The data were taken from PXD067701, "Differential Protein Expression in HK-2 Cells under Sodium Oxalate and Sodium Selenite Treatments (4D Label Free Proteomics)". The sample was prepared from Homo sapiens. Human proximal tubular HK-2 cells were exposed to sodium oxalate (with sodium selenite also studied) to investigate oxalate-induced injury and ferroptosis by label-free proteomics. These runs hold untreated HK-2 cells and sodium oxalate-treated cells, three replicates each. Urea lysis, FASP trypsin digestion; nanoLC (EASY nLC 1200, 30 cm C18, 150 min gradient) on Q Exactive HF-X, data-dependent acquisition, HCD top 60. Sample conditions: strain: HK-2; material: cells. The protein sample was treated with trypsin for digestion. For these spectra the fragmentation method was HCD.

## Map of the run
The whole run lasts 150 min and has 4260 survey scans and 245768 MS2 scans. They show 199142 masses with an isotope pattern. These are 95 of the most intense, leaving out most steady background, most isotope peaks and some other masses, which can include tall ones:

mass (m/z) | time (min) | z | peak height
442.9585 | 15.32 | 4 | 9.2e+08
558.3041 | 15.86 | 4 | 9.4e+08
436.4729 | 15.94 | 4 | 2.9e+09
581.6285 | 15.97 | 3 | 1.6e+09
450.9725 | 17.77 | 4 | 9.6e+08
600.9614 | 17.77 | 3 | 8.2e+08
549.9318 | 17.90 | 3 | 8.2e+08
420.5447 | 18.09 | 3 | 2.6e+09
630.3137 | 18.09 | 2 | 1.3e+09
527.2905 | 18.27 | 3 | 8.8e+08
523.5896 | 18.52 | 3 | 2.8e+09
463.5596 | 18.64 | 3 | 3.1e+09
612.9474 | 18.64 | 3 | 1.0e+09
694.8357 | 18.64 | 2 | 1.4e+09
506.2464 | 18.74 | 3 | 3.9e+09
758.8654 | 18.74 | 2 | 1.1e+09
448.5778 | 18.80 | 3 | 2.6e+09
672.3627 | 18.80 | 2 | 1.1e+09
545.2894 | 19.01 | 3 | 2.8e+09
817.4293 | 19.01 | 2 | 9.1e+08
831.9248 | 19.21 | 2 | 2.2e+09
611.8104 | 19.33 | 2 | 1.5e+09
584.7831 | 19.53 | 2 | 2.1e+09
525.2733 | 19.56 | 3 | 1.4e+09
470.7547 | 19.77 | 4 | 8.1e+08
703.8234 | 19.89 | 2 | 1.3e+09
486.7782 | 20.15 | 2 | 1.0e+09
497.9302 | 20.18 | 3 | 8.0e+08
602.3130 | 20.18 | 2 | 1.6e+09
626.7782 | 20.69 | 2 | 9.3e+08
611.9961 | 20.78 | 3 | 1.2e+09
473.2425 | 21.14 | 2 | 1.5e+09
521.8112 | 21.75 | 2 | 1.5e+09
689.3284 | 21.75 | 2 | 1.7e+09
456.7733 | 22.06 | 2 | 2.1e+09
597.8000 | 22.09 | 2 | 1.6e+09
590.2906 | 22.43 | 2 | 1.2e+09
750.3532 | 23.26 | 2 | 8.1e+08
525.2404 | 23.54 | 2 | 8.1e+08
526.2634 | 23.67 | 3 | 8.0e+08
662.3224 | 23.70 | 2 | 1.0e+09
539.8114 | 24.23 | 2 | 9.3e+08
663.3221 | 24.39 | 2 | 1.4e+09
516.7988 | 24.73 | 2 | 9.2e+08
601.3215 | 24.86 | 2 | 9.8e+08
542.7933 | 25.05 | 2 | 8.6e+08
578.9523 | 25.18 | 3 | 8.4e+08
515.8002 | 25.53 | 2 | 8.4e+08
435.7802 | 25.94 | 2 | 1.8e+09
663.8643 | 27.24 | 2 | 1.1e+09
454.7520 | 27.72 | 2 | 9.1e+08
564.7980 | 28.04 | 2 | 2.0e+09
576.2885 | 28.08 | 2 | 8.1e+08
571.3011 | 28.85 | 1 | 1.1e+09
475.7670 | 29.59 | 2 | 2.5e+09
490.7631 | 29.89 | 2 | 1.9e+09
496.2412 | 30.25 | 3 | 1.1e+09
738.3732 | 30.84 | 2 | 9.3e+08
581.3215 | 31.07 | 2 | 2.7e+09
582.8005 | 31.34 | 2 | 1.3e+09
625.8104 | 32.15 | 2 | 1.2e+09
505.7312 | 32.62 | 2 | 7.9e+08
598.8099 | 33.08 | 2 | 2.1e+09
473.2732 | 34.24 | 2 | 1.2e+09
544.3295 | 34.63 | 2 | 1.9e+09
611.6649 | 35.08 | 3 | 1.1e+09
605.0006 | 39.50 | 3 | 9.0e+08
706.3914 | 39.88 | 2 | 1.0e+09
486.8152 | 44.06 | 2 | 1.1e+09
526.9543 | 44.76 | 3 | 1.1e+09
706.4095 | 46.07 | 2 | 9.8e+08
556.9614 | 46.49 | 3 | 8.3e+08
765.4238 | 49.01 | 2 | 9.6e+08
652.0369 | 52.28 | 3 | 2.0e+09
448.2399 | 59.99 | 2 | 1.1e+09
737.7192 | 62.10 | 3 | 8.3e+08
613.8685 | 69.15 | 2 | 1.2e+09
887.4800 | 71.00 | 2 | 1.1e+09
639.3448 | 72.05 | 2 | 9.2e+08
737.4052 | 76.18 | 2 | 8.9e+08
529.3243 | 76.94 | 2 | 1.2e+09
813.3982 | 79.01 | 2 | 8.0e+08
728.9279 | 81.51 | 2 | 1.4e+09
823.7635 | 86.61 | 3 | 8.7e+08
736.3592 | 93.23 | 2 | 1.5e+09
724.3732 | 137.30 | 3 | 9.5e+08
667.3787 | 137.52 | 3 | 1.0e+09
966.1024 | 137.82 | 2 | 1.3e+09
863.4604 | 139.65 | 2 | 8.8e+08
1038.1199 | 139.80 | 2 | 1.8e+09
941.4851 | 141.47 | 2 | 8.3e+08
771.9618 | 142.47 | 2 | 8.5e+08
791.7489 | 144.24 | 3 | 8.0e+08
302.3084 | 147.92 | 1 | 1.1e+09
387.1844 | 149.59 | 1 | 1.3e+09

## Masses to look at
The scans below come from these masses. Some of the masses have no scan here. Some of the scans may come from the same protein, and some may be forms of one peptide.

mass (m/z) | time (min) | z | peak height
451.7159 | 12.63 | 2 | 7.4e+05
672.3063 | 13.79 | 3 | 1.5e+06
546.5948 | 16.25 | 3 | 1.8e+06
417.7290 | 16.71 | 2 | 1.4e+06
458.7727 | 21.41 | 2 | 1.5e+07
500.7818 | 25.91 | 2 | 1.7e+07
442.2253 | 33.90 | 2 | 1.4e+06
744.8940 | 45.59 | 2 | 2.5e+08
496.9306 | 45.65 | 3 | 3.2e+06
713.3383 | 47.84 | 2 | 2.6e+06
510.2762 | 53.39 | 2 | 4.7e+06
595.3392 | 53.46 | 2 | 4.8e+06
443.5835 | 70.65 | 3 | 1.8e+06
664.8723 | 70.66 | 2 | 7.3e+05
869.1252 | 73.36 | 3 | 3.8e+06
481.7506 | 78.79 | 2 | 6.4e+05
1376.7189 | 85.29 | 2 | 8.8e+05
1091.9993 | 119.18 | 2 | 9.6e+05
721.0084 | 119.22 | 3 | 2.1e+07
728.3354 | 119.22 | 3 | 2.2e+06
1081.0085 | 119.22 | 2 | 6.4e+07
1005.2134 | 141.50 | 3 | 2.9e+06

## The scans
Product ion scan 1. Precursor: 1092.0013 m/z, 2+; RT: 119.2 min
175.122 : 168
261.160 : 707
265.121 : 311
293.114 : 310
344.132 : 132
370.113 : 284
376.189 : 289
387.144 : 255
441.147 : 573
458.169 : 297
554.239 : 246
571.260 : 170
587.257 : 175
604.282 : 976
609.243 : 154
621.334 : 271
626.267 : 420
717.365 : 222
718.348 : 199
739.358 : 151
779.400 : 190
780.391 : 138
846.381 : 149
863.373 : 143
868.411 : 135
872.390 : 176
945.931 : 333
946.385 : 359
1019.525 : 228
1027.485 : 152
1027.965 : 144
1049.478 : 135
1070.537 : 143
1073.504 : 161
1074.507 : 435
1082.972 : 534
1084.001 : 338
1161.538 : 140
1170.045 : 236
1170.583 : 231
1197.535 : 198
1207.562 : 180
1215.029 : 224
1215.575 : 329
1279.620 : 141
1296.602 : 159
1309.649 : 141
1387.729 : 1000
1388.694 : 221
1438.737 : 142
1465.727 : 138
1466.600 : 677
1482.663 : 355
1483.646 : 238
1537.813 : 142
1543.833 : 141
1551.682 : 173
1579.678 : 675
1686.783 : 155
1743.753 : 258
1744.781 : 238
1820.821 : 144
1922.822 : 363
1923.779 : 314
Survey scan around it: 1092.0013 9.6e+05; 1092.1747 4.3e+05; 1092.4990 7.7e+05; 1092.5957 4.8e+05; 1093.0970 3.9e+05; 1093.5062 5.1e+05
Possible sequences:
1. EYFGGFGEVESIELPMDNK with a sodium ion in place of a proton (+21.982 Da) (unlocalised) (confidence 90%)
Source protein: Heterogeneous nuclear ribonucleoprotein D0 (HNRNPD, Q14103)
Assignments: 261.160 is y2 | 265.121 is a2 | 293.114 is b2 | 376.189 is y3 | 458.169 is internal PMDN | 587.257 is y5-17 | 604.282 is y5 | 717.365 is y6 | 872.390 is y16^2+ | 945.931 is y17^2+ | 1082.972 is parent-18^2+ | 1197.535 is y10 | 1296.602 is y11 | 1466.600 is b13 | 1482.663 is y13 | 1579.678 is b14 | 1686.783 is y15 | 1743.753 is y16 | 1922.822 is b17

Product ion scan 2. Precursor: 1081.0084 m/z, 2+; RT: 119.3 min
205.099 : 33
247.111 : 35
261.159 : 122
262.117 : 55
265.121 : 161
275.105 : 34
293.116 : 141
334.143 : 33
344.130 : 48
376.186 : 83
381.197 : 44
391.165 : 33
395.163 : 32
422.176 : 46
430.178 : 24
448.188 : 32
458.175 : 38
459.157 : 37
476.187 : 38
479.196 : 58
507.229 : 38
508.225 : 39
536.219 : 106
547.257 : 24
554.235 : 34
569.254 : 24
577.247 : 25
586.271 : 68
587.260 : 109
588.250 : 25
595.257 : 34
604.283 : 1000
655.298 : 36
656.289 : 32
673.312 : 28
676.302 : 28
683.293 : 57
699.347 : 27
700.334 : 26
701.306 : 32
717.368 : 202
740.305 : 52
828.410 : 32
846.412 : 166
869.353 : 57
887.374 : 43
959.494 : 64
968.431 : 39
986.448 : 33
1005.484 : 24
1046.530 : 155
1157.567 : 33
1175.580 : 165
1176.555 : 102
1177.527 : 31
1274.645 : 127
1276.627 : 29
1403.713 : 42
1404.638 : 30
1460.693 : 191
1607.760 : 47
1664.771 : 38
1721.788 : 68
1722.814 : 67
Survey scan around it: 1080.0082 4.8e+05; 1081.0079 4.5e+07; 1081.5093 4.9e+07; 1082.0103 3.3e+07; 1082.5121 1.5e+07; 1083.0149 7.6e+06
Against scan 1, this peptide measures about 21.99 Da lighter. Recurring here: scan 1's b2, y2, y3, y5 and y6. Moved by the same mass: that scan's y13 to 1460.693.
Possible sequences:
1. EYFGGFGEVESIELPMDNK (confidence 99%)
Source protein: Heterogeneous nuclear ribonucleoprotein D0 (HNRNPD, Q14103)
Assignments: 205.099 is internal FG | 261.159 is y2 | 265.121 is a2 | 275.105 is b2-18 | 293.116 is b2 | 334.143 is internal FGE | 344.130 is internal PMD | 376.186 is y3 | 391.165 is internal GFGE | 422.176 is b3-18 | 458.175 is internal PMDN | 479.196 is b4-18 | 507.229 is y4 | 536.219 is b5-18 | 554.235 is b5 | 586.271 is y5-18 | 587.260 is y5-17 | 604.283 is y5 | 683.293 is b6-18 | 699.347 is y6-18 | 700.334 is y6-17 | 701.306 is b6 | 717.368 is y6 | 740.305 is b7-18 | 828.410 is y7-18 | 846.412 is y7 | 869.353 is b8-18 | 887.374 is b8 | 959.494 is y8 | 968.431 is b9-18 | 986.448 is b9 | 1046.530 is y9 | 1157.567 is y10-18 | 1175.580 is y10 | 1274.645 is y11 | 1460.693 is y13 | 1607.760 is y14

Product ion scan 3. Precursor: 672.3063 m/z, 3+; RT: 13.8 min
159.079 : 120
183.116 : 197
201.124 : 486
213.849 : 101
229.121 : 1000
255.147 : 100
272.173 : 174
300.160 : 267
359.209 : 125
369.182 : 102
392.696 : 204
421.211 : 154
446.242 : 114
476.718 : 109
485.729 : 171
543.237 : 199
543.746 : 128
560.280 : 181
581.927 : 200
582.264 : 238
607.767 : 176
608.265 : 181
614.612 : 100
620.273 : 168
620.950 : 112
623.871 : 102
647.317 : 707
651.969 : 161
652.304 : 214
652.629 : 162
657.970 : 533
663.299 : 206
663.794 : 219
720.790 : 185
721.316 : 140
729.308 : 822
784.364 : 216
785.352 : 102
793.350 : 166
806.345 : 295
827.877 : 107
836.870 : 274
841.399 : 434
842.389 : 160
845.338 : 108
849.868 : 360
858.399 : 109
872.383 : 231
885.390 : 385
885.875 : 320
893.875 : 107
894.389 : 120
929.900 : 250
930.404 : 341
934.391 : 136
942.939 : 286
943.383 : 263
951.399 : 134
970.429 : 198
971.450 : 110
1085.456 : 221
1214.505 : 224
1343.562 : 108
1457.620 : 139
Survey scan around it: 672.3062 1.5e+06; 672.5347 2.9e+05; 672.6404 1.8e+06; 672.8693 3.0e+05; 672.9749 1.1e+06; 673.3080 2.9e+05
Possible sequences:
1. IDASK[Carbamyl]NEEDEGHSNSSPR (confidence 75%)
2. [Carbamyl]-IDASKNEEDEGHSNSSPR (confidence 10%)
These differ only in where the modification sits.
Source protein: Heterogeneous nuclear ribonucleoprotein D0 (HNRNPD, Q14103)
Assignments (first sequence): 159.079 is internal AS | 201.124 is a2 | 229.121 is b2 | 255.147 is y2-17 | 272.173 is y2 | 300.160 is b3 | 359.209 is y3 | 369.182 is b4-18 | 392.696 is y7^2+ | 421.211 is y8^2+ | 446.242 is y4 | 476.718 is y9-18^2+ | 485.729 is y9^2+ | 543.237 is y10^2+ | 560.280 is y5 | 607.767 is y11^2+ | 608.265 is y11^2+ iso1 | 647.317 is y6 | 720.790 is y13-17^2+ | 729.308 is y13^2+ | 784.364 is y7 | 806.345 is y14-17^2+ | 841.399 is y8 | 849.868 is y15-17^2+ | 885.390 is y16-17^2+ | 893.875 is y16^2+ | 930.404 is b8 | 951.399 is y17^2+ | 970.429 is y9 | 1085.456 is y10 | 1214.505 is y11 | 1343.562 is y12 | 1457.620 is y13

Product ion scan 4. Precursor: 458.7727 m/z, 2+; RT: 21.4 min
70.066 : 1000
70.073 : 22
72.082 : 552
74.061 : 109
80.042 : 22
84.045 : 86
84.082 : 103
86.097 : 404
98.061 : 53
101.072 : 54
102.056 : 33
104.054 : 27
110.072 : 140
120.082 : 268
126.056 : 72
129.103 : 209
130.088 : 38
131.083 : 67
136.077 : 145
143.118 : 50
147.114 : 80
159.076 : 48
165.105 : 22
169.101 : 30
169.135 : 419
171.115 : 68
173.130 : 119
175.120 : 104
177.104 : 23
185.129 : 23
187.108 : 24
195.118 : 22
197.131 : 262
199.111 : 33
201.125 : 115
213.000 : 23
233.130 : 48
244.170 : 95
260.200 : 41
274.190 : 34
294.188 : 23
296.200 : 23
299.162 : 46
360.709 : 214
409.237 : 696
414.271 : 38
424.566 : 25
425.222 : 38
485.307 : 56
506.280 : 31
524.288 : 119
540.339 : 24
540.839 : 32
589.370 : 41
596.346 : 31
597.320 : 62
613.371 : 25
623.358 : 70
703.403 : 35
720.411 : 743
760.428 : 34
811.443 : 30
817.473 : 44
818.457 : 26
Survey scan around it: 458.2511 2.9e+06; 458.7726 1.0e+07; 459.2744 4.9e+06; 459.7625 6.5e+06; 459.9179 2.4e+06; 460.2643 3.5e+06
Possible sequences:
1. VPPVVYSR (confidence 99%)
Source protein: Cytosolic acyl coenzyme A thioester hydrolase (ACOT7, O00154)
Assignments: 70.066 is immonium P | 72.082 is immonium V | 136.077 is immonium Y | 169.135 is a2 | 175.120 is y1 | 197.131 is b2 | 294.188 is b3 | 296.200 is internal PVV | 360.709 is y6^2+ | 409.237 is y7^2+ | 425.222 is y3 | 506.280 is y4-18 | 524.288 is y4 | 623.358 is y5 | 720.411 is y6 | 817.473 is y7

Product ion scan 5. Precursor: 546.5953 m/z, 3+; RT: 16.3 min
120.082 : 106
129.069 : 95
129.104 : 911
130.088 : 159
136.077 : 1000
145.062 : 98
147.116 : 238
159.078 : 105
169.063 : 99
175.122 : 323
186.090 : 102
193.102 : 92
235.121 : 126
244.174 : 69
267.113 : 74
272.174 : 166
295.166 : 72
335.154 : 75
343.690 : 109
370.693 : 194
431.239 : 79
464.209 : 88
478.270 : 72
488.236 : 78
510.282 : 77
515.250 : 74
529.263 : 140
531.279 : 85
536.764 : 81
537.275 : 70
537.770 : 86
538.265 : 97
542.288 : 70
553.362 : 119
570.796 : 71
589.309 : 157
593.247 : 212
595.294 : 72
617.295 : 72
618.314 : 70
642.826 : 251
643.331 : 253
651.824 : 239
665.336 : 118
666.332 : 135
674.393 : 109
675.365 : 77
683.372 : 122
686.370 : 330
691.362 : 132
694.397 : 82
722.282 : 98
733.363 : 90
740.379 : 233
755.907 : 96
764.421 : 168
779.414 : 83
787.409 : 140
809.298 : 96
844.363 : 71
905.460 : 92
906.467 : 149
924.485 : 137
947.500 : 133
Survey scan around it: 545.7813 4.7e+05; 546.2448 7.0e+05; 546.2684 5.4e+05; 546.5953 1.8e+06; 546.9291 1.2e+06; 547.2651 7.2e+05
Possible sequences:
1. DGYGSPHHTPPYGPR (confidence 99%)
Source protein: M-phase-specific PLK1-interacting protein (MPLKIP, Q8TAP9)
Assignments: 136.077 is immonium Y | 145.062 is a2 | 175.122 is y1 | 272.174 is y2 | 295.166 is y5^2+ | 343.690 is y6^2+ | 531.279 is y9^2+ | 570.796 is y10-18^2+ | 589.309 is y5 | 642.826 is y12-18^2+ | 643.331 is y12-18^2+ iso1 | 651.824 is y12^2+ | 686.370 is y6 | 733.363 is y13^2+ | 787.409 is y7 | 906.467 is y8-18 | 924.485 is y8

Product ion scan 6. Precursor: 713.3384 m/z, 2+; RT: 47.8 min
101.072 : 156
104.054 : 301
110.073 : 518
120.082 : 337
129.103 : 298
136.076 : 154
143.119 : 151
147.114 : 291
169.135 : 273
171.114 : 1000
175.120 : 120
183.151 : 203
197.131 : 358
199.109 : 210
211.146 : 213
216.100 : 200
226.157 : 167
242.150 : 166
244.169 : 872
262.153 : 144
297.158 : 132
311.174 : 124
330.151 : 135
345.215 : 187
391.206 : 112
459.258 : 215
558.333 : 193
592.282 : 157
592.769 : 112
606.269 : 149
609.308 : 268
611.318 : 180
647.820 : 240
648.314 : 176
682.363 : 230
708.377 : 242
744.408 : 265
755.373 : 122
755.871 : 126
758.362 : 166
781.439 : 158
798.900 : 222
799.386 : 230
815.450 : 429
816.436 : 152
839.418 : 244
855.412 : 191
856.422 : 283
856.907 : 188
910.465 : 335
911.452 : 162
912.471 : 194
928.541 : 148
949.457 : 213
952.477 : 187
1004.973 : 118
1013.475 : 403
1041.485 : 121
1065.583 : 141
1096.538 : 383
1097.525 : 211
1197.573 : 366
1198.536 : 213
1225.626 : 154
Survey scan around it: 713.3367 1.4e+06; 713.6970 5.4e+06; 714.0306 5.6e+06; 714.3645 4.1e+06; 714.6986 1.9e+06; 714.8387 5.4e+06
Possible sequences:
1. MPTGEAMVAFESR (confidence 99%)
Source protein: RNA-binding protein 12 (RBM12, Q9NTZ6)
Assignments: 104.054 is immonium M | 120.082 is immonium F | 175.120 is y1 | 262.153 is y2 | 330.151 is b3 | 391.206 is y3 | 592.282 is y5-17 | 609.308 is y5 | 647.820 is y12^2+ | 708.377 is y6 | 839.418 is y7 | 910.465 is y8 | 1096.538 is y10 | 1197.573 is y11

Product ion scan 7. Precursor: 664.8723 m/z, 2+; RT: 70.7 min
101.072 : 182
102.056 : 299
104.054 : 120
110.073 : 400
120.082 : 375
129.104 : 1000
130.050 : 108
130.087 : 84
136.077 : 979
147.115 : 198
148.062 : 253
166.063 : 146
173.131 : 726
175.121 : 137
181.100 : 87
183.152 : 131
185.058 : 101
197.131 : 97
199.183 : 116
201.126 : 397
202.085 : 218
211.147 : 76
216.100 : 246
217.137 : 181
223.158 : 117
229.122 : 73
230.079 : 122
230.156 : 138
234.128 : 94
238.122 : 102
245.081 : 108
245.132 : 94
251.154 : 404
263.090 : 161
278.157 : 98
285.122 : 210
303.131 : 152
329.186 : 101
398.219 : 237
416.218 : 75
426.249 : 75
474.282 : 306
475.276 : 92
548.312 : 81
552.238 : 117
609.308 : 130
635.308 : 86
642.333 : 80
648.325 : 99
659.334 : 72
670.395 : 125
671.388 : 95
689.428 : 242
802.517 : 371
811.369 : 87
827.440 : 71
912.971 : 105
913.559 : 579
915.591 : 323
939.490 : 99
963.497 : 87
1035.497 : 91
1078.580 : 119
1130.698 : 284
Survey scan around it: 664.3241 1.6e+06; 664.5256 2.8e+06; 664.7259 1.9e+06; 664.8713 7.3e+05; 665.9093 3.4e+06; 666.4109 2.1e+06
Possible sequences:
1. LHFFNPVPVMK (confidence 99%)
Source protein: Hydroxyacyl-coenzyme A dehydrogenase, mitochondrial (HADH, Q16836)
Assignments: 104.054 is immonium M | 110.073 is immonium H | 120.082 is immonium F | 129.104 is y1-18 | 130.087 is y1-17 | 147.115 is y1 | 223.158 is a2 | 251.154 is b2 | 278.157 is y2 | 398.219 is b3 | 474.282 is y4 | 659.334 is b5 | 670.395 is y6 | 1078.580 is y9

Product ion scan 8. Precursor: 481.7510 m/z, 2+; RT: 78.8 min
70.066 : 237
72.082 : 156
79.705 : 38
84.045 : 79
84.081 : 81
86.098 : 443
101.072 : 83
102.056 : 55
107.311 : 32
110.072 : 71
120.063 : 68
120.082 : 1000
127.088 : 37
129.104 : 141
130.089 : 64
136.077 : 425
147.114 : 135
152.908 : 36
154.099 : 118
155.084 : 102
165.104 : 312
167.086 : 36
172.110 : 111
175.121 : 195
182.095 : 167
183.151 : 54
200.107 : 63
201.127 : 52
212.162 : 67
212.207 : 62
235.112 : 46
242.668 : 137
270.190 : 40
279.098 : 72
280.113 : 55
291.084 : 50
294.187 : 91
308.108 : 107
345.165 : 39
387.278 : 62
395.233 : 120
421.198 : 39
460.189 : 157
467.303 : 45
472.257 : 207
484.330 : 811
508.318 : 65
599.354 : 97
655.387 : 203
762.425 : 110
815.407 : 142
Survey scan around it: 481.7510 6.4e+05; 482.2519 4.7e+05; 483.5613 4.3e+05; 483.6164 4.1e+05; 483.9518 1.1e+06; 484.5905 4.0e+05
Possible sequences:
1. FC[Carbamidomethyl]FITFK (confidence 95%)
Source protein: Heterogeneous nuclear ribonucleoprotein D0 (HNRNPD, Q14103)
Assignments: 84.081 is immonium K-17 | 86.098 is immonium L/I | 120.082 is immonium F | 129.104 is y1-18 | 130.089 is y1-17 | 147.114 is y1 | 280.113 is a2 | 294.187 is y2 | 308.108 is b2 | 395.233 is y3 | 508.318 is y4 | 655.387 is y5

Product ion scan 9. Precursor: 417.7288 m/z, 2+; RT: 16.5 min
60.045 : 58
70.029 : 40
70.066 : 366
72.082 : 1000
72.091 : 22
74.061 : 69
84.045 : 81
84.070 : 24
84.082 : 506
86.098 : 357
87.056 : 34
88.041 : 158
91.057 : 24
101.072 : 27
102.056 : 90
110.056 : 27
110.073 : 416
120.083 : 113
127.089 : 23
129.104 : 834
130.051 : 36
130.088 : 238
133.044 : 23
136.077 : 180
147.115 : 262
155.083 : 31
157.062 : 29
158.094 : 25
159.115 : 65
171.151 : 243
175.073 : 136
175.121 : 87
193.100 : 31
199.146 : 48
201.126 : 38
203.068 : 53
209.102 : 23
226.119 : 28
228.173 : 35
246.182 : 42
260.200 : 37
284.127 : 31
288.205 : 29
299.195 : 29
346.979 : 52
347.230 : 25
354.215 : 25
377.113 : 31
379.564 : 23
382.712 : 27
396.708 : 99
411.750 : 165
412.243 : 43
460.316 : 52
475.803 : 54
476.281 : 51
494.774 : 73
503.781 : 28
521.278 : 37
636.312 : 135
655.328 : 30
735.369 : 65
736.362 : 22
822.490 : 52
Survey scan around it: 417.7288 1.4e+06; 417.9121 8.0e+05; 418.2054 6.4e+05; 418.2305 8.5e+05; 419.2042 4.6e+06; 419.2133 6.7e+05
Possible sequences:
1. VVDC[Carbamidomethyl]TIK (confidence 35%)
2. VVDC[Carbamidomethyl]TLK (confidence 35%)
The I/L forms fit the peaks equally well.
Source protein: Heterogeneous nuclear ribonucleoprotein D0 (HNRNPD, Q14103) (or a close relative), if the peptide is right
Assignments (first sequence): 72.082 is immonium V | 74.061 is immonium T | 84.082 is immonium K-17 | 86.098 is immonium L/I | 88.041 is immonium D | 129.104 is y1-18 | 130.088 is y1-17 | 133.044 is immonium C(cam) | 147.115 is y1 | 171.151 is a2 | 199.146 is b2 | 260.200 is y2 | 521.278 is y4 | 636.312 is y5 | 735.369 is y6

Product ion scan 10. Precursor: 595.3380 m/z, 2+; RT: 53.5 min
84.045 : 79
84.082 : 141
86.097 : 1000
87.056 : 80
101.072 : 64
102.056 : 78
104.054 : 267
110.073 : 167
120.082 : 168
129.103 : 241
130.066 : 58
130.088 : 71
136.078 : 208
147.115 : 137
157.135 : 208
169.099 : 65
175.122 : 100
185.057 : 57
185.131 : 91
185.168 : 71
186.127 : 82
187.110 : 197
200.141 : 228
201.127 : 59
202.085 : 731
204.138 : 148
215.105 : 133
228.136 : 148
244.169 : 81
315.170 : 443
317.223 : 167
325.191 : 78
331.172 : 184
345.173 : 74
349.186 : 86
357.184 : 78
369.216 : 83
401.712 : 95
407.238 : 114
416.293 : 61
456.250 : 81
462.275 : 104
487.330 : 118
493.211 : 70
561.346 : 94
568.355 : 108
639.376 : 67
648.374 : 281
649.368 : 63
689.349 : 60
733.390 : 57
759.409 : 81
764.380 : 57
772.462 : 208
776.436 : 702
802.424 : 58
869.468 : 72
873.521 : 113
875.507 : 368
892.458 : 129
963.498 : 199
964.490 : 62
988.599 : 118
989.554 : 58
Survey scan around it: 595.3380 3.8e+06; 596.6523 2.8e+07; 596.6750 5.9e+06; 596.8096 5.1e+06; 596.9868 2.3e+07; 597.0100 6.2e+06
Possible sequences:
1. SNLVQSVLSSR (confidence 99%)
Source protein: Mitochondrial genome maintenance exonuclease 1 (MGME1, Q9BQP7)
Assignments: 84.045 is immonium Q-17 | 86.097 is immonium L/I | 87.056 is immonium N | 101.072 is immonium Q | 169.099 is internal SV-18 | 175.122 is y1 | 185.057 is b2-17 | 187.110 is internal SV | 200.141 is internal NL-28 | 201.127 is internal LS | 202.085 is b2 | 228.136 is internal NL | 315.170 is b3 | 331.172 is y3-18 | 349.186 is y3 | 462.275 is y4 | 561.346 is y5 | 648.374 is y6 | 759.409 is y7-17 | 776.436 is y7 | 875.507 is y8 | 988.599 is y9

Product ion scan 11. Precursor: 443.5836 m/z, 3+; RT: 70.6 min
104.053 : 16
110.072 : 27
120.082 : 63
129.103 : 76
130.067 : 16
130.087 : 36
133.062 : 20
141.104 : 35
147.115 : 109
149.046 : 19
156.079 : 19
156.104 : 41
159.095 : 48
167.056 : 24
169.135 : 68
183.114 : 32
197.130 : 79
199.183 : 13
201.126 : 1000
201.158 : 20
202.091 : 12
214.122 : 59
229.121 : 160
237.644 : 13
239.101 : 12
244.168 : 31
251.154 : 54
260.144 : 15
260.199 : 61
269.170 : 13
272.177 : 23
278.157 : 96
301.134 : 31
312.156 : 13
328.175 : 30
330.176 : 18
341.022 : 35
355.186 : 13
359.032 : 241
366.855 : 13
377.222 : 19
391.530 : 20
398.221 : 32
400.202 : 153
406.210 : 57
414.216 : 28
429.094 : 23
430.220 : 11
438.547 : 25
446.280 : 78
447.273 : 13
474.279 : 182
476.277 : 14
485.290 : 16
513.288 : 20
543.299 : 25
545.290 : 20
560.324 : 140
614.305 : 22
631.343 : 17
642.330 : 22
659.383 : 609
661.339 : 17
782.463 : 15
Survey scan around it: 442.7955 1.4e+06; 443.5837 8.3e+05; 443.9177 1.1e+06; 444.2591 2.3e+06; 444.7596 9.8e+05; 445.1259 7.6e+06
The same neutral mass as scan 7, in a different charge state and at about the same time. Recurring here: scan 7's b2, b3, y1, y2 and y4.
Possible sequences:
1. LHFFNPVPVMK (confidence 99%)
Source protein: Hydroxyacyl-coenzyme A dehydrogenase, mitochondrial (HADH, Q16836)
Assignments: 104.053 is immonium M | 110.072 is immonium H | 120.082 is immonium F | 129.103 is y1-18 | 130.087 is y1-17 | 147.115 is y1 | 237.644 is y4^2+ | 251.154 is b2 | 260.144 is y2-18 | 278.157 is y2 | 330.176 is b5^2+ | 377.222 is y3 | 398.221 is b3 | 474.279 is y4 | 545.290 is b4

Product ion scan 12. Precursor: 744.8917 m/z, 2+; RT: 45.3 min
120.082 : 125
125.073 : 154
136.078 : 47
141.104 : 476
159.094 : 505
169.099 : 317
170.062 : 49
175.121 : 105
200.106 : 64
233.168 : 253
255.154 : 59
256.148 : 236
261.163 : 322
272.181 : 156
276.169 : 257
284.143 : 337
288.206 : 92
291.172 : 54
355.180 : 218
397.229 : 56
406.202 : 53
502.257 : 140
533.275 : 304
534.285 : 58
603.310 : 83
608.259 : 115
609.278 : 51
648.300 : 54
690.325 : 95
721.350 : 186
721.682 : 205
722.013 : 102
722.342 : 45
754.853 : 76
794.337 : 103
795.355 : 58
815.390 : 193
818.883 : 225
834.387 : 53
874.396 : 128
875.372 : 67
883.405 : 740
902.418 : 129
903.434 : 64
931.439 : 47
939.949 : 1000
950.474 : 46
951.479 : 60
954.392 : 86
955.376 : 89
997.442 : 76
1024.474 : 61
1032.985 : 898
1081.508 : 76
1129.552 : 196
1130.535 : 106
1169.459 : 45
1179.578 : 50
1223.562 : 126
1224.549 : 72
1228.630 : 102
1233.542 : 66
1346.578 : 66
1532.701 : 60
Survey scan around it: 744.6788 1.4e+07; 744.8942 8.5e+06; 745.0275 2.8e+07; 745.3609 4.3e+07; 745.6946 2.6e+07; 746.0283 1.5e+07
Possible sequences:
1. IFVGGLSPDTPEEK (confidence 90%)
Source protein: Heterogeneous nuclear ribonucleoprotein D0 (HNRNPD, Q14103)
Assignments: 120.082 is immonium F | 233.168 is a2 | 261.163 is b2 | 502.257 is y4 | 603.310 is y5 | 815.390 is y7 | 902.418 is y8 | 1129.552 is y11 | 1228.630 is y12

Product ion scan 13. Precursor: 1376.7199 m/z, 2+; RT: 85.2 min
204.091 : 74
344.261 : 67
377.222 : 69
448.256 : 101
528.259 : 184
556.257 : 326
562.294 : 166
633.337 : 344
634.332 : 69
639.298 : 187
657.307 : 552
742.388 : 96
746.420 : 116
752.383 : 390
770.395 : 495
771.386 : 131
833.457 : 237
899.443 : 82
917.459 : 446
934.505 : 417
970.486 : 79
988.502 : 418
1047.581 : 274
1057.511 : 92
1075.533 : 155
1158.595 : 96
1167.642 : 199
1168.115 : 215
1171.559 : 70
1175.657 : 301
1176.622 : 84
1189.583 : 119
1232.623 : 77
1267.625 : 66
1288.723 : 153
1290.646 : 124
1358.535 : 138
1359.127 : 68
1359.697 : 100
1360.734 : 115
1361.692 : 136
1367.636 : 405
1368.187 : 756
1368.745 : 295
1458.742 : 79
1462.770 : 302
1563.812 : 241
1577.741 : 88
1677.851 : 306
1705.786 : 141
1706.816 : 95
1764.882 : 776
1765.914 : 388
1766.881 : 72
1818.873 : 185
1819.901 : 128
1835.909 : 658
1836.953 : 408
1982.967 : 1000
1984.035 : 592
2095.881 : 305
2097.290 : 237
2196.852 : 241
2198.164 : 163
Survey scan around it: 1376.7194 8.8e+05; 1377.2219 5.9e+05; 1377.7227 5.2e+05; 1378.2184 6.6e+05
Possible sequences:
1. FAAEHTIFASNTSSLQITSIANATTR (confidence 99%)
Source protein: Hydroxyacyl-coenzyme A dehydrogenase, mitochondrial (HADH, Q16836)
Assignments: 377.222 is y3 | 448.256 is y4 | 528.259 is a5 | 556.257 is b5 | 562.294 is y5 | 633.337 is y6 | 639.298 is b6-18 | 657.307 is b6 | 746.420 is y7 | 752.383 is b7-18 | 770.395 is b7 | 833.457 is y8 | 899.443 is b8-18 | 917.459 is b8 | 934.505 is y9 | 970.486 is b9-18 | 988.502 is b9 | 1047.581 is y10 | 1057.511 is b10-18 | 1075.533 is b10 | 1158.595 is y11-17 | 1171.559 is b11-18 | 1175.657 is y11 | 1189.583 is b11 | 1267.625 is y24^2+ | 1288.723 is y12 | 1290.646 is b12 | 1368.187 is parent-17^2+ | 1462.770 is y14 | 1563.812 is y15 | 1577.741 is b15 | 1677.851 is y16 | 1705.786 is b16 | 1764.882 is y17 | 1818.873 is b17

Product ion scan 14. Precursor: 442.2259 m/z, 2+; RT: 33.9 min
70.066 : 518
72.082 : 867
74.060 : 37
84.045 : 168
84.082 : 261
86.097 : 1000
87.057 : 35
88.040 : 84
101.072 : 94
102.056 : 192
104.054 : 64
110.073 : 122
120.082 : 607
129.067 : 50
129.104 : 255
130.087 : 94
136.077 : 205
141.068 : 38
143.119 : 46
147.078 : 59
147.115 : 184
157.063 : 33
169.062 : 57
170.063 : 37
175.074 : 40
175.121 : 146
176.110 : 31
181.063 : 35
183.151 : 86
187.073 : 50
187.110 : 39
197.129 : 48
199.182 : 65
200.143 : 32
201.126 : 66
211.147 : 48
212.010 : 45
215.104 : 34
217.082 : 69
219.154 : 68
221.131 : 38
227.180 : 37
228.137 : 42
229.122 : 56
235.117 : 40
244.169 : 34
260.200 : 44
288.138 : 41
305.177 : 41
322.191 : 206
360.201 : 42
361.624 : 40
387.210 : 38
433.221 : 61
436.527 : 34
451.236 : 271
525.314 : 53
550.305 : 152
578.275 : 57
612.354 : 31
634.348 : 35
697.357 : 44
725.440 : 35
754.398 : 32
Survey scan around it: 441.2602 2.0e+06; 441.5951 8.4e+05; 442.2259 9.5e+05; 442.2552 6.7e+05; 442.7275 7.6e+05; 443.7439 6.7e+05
Possible sequences:
1. EGFVEFR (confidence 99%)
Source protein: RNA-binding protein 12 (RBM12, Q9NTZ6)
Assignments: 72.082 is immonium V | 84.045 is immonium E-18 | 102.056 is a1 | 120.082 is immonium F | 169.062 is b2-18 | 175.121 is y1 | 187.073 is b2 | 322.191 is y2 | 433.221 is parent-18^2+ | 451.236 is y3 | 550.305 is y4 | 754.398 is y6

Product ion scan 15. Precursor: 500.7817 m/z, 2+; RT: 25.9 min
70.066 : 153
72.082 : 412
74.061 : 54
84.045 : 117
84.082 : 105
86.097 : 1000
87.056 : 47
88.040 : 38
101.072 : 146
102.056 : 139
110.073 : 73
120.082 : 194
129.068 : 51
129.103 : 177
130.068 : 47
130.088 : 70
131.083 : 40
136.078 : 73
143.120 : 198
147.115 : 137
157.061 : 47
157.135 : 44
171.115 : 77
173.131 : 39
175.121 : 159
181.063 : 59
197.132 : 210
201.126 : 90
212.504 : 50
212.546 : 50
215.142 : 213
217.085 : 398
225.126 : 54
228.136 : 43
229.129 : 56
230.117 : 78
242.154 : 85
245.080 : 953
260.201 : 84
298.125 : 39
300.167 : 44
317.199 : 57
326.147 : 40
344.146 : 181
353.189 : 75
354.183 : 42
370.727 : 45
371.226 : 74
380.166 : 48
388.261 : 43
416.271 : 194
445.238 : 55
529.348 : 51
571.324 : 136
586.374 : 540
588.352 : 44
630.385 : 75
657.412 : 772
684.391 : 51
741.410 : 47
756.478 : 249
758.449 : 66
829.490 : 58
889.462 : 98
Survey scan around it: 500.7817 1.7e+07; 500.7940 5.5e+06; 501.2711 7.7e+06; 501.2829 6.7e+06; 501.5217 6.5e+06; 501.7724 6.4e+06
Possible sequences:
1. DEVAGIVAAR (confidence 99%)
Source protein: Cytosolic acyl coenzyme A thioester hydrolase (ACOT7, O00154)
Assignments: 72.082 is immonium V | 84.045 is immonium E-18 | 86.097 is immonium L/I | 88.040 is a1 | 101.072 is internal AG-28 | 102.056 is immonium E | 129.068 is internal AG | 143.120 is internal VA-28 | 171.115 is internal VA | 175.121 is y1 | 217.085 is a2 | 228.136 is internal VAG | 229.129 is y2-17 | 242.154 is internal AGI | 245.080 is b2 | 300.167 is y3-17 | 317.199 is y3 | 344.146 is b3 | 416.271 is y4 | 529.348 is y5 | 586.374 is y6 | 657.412 is y7 | 756.478 is y8

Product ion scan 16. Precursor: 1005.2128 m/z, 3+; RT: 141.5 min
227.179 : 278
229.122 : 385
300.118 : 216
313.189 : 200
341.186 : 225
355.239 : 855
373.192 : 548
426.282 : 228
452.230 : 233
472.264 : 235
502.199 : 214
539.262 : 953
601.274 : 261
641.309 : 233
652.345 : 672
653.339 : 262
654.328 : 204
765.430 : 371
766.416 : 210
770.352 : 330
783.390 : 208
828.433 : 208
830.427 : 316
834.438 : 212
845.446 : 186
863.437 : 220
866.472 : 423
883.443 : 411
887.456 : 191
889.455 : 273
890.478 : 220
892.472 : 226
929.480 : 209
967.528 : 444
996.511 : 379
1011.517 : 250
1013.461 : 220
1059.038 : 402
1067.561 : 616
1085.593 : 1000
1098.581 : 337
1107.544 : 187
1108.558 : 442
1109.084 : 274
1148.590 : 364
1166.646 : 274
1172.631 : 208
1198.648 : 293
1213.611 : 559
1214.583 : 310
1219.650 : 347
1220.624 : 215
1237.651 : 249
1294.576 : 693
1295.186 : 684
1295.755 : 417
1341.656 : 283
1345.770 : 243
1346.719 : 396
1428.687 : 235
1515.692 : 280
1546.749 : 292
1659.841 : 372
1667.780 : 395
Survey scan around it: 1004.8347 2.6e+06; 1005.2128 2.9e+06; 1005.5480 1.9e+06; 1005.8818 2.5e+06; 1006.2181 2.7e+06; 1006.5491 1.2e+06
Possible sequences:
1. LIQAPFQVTDAAVLNNVAHTFGLMDTVK (confidence 90%)
Source protein: Glucocorticoid modulatory element-binding protein 1 (GMEB1, Q9Y692)
Assignments: 227.179 is b2 | 313.189 is internal IQA | 355.239 is b3 | 373.192 is y7-18^2+ | 830.427 is y15^2+ | 892.472 is y8-18 | 1011.517 is y9 | 1059.038 is y20^2+ | 1108.558 is y21^2+ | 1148.590 is y10 | 1237.651 is b12-18 | 1546.749 is y14 | 1659.841 is y15

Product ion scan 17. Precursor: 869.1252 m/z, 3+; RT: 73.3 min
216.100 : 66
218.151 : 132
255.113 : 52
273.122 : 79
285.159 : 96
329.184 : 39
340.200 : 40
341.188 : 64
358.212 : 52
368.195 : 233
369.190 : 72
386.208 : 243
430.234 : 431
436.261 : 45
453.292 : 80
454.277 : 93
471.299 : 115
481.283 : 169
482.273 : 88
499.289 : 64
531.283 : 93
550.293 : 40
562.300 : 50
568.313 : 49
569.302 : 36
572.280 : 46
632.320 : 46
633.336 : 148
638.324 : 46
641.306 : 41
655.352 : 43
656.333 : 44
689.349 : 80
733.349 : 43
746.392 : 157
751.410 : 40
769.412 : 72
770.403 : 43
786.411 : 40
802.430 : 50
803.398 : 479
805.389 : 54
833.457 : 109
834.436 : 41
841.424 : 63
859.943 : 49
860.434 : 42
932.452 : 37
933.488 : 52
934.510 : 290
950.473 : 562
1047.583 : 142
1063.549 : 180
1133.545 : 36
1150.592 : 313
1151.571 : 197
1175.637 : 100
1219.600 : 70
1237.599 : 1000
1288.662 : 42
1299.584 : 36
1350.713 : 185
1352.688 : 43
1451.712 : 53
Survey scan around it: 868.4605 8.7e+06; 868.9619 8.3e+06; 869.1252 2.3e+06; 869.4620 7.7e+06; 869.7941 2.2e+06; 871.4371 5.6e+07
Relative to scan 13, this peptide measures about 147.07 Da lighter. The peaks in common include scan 13's y5, y6, y8, y9, y10 and y11. Moved by the same mass: that scan's b8 to 770.403 (b7 here), b9 to 841.424 (b8 here).
Possible sequences:
1. AAEHTIFASNTSSLQITSIANATTR (confidence 90%)
Source protein: Hydroxyacyl-coenzyme A dehydrogenase, mitochondrial (HADH, Q16836)
Assignments: 562.300 is y5 | 572.280 is b11^2+ | 633.336 is y6 | 770.403 is b7 | 833.457 is y8 | 841.424 is b8 | 934.510 is y9 | 1047.583 is y10 | 1175.637 is y11 | 1299.584 is b13-18

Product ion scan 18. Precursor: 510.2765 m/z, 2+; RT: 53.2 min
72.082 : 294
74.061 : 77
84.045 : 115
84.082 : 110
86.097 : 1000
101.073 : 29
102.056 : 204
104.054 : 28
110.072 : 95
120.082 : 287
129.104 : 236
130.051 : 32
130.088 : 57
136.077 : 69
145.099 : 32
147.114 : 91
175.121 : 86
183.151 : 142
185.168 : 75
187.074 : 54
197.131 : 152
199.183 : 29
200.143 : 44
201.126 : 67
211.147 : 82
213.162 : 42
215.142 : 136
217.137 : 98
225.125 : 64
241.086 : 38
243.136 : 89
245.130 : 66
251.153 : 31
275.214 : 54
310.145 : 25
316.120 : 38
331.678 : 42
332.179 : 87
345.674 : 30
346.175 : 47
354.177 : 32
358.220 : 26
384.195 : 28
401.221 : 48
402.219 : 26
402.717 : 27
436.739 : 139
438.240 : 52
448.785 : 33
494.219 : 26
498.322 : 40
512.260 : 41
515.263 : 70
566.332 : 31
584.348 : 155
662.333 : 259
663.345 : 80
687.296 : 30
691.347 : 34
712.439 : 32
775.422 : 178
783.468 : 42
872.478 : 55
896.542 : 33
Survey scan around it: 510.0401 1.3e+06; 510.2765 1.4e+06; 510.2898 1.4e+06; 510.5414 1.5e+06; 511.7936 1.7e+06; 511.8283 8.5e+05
Possible sequences:
1. FPIFNPER (confidence 99%)
Source protein: Mitochondrial genome maintenance exonuclease 1 (MGME1, Q9BQP7)
Assignments: 84.045 is immonium E-18 | 86.097 is immonium L/I | 102.056 is immonium E | 120.082 is immonium F | 175.121 is y1 | 217.137 is a2 | 245.130 is b2 | 358.220 is b3 | 384.195 is y3-17 | 401.221 is y3 | 436.739 is y7^2+ | 515.263 is y4 | 662.333 is y5 | 775.422 is y6 | 872.478 is y7

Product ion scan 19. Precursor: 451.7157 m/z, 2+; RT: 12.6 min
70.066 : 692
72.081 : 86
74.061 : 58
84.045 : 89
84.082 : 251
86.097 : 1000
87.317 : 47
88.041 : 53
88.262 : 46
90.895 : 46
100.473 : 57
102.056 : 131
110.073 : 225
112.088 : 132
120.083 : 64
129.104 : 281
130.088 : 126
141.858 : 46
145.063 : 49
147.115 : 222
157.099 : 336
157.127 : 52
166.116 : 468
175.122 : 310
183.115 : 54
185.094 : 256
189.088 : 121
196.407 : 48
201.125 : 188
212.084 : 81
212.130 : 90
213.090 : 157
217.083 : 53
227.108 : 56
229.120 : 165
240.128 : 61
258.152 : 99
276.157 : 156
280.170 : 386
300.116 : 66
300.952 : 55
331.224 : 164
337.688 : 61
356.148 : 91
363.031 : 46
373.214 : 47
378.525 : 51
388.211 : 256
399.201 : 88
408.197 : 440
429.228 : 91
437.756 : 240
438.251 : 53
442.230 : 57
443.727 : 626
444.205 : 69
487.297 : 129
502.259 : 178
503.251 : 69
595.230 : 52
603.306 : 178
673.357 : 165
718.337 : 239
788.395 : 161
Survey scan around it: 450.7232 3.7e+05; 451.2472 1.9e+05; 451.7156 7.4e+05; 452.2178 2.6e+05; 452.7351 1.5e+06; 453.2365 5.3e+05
Possible sequences:
1. SPDTPEEK (confidence 99%)
Source protein: Heterogeneous nuclear ribonucleoprotein D0 (HNRNPD, Q14103)
Assignments: 70.066 is immonium P | 74.061 is immonium T | 84.045 is immonium E-18 | 84.082 is immonium K-17 | 88.041 is immonium D | 102.056 is immonium E | 129.104 is y1-18 | 130.088 is y1-17 | 147.115 is y1 | 157.099 is a2 | 185.094 is b2 | 258.152 is y2-18 | 276.157 is y2 | 300.116 is b3 | 356.148 is internal PEE | 408.197 is y7^2+ | 502.259 is y4 | 603.306 is y5 | 718.337 is y6

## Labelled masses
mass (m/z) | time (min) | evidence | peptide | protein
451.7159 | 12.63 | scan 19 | SPDTPEEK | HNRNPD
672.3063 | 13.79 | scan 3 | IDASK[Carbamyl]NEEDEGHSNSSPR (site uncertain) | HNRNPD
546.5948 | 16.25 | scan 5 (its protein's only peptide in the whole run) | DGYGSPHHTPPYGPR | MPLKIP (rests on one peptide)
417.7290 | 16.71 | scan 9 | VVDC[Carbamidomethyl]TIK (only a guess) | HNRNPD (or a close relative), if the peptide is right
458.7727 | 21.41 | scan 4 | VPPVVYSR | ACOT7
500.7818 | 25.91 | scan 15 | DEVAGIVAAR | ACOT7
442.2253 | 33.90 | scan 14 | EGFVEFR | RBM12
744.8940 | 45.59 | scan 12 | IFVGGLSPDTPEEK | HNRNPD
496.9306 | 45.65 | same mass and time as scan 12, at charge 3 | IFVGGLSPDTPEEK | HNRNPD
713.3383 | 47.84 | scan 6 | MPTGEAMVAFESR | RBM12
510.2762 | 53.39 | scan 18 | FPIFNPER | MGME1
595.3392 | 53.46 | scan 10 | SNLVQSVLSSR | MGME1
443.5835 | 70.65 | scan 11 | LHFFNPVPVMK | HADH
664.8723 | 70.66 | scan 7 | LHFFNPVPVMK | HADH
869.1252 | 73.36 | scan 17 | AAEHTIFASNTSSLQITSIANATTR | HADH
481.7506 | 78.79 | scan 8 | FC[Carbamidomethyl]FITFK | HNRNPD
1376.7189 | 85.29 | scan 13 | FAAEHTIFASNTSSLQITSIANATTR | HADH
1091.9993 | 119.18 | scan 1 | EYFGGFGEVESIELPMDNK with a sodium ion in place of a proton (+21.982 Da) (unlocalised) | HNRNPD
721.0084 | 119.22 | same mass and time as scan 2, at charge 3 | EYFGGFGEVESIELPMDNK | HNRNPD
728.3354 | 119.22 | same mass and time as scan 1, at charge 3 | EYFGGFGEVESIELPMDNK and a sodium ion in place of a proton (+21.982 Da), position not fixed by the fragments | HNRNPD
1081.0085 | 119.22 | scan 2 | EYFGGFGEVESIELPMDNK | HNRNPD
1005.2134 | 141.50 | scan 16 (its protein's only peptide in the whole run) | LIQAPFQVTDAAVLNNVAHTFGLMDTVK | GMEB1 (rests on one peptide)

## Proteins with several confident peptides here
- Scans 1, 2, 3, 8, 12 and 19: 5 peptides of Heterogeneous nuclear ribonucleoprotein D0 (HNRNPD, Q14103). These scans cover residues 68-85, 184-197, 200-218 and 225-231 of its 355 residues. Scan 9 may belong here too.
- Scans 4 and 15: 2 peptides of Cytosolic acyl coenzyme A thioester hydrolase (ACOT7, O00154). These scans cover residues 176-183 and 255-264 of its 380 residues.
- Scans 6 and 14: 2 peptides of RNA-binding protein 12 (RBM12, Q9NTZ6). These scans cover residues 473-479 and 895-907 of its 932 residues.
- Scans 7, 11, 13 and 17: 3 peptides of Hydroxyacyl-coenzyme A dehydrogenase, mitochondrial (HADH, Q16836). These scans cover residues 137-162 and 169-179 of its 314 residues.
- Scans 10 and 18: 2 peptides of Mitochondrial genome maintenance exonuclease 1 (MGME1, Q9BQP7). These scans cover residues 53-63 and 101-108 of its 344 residues.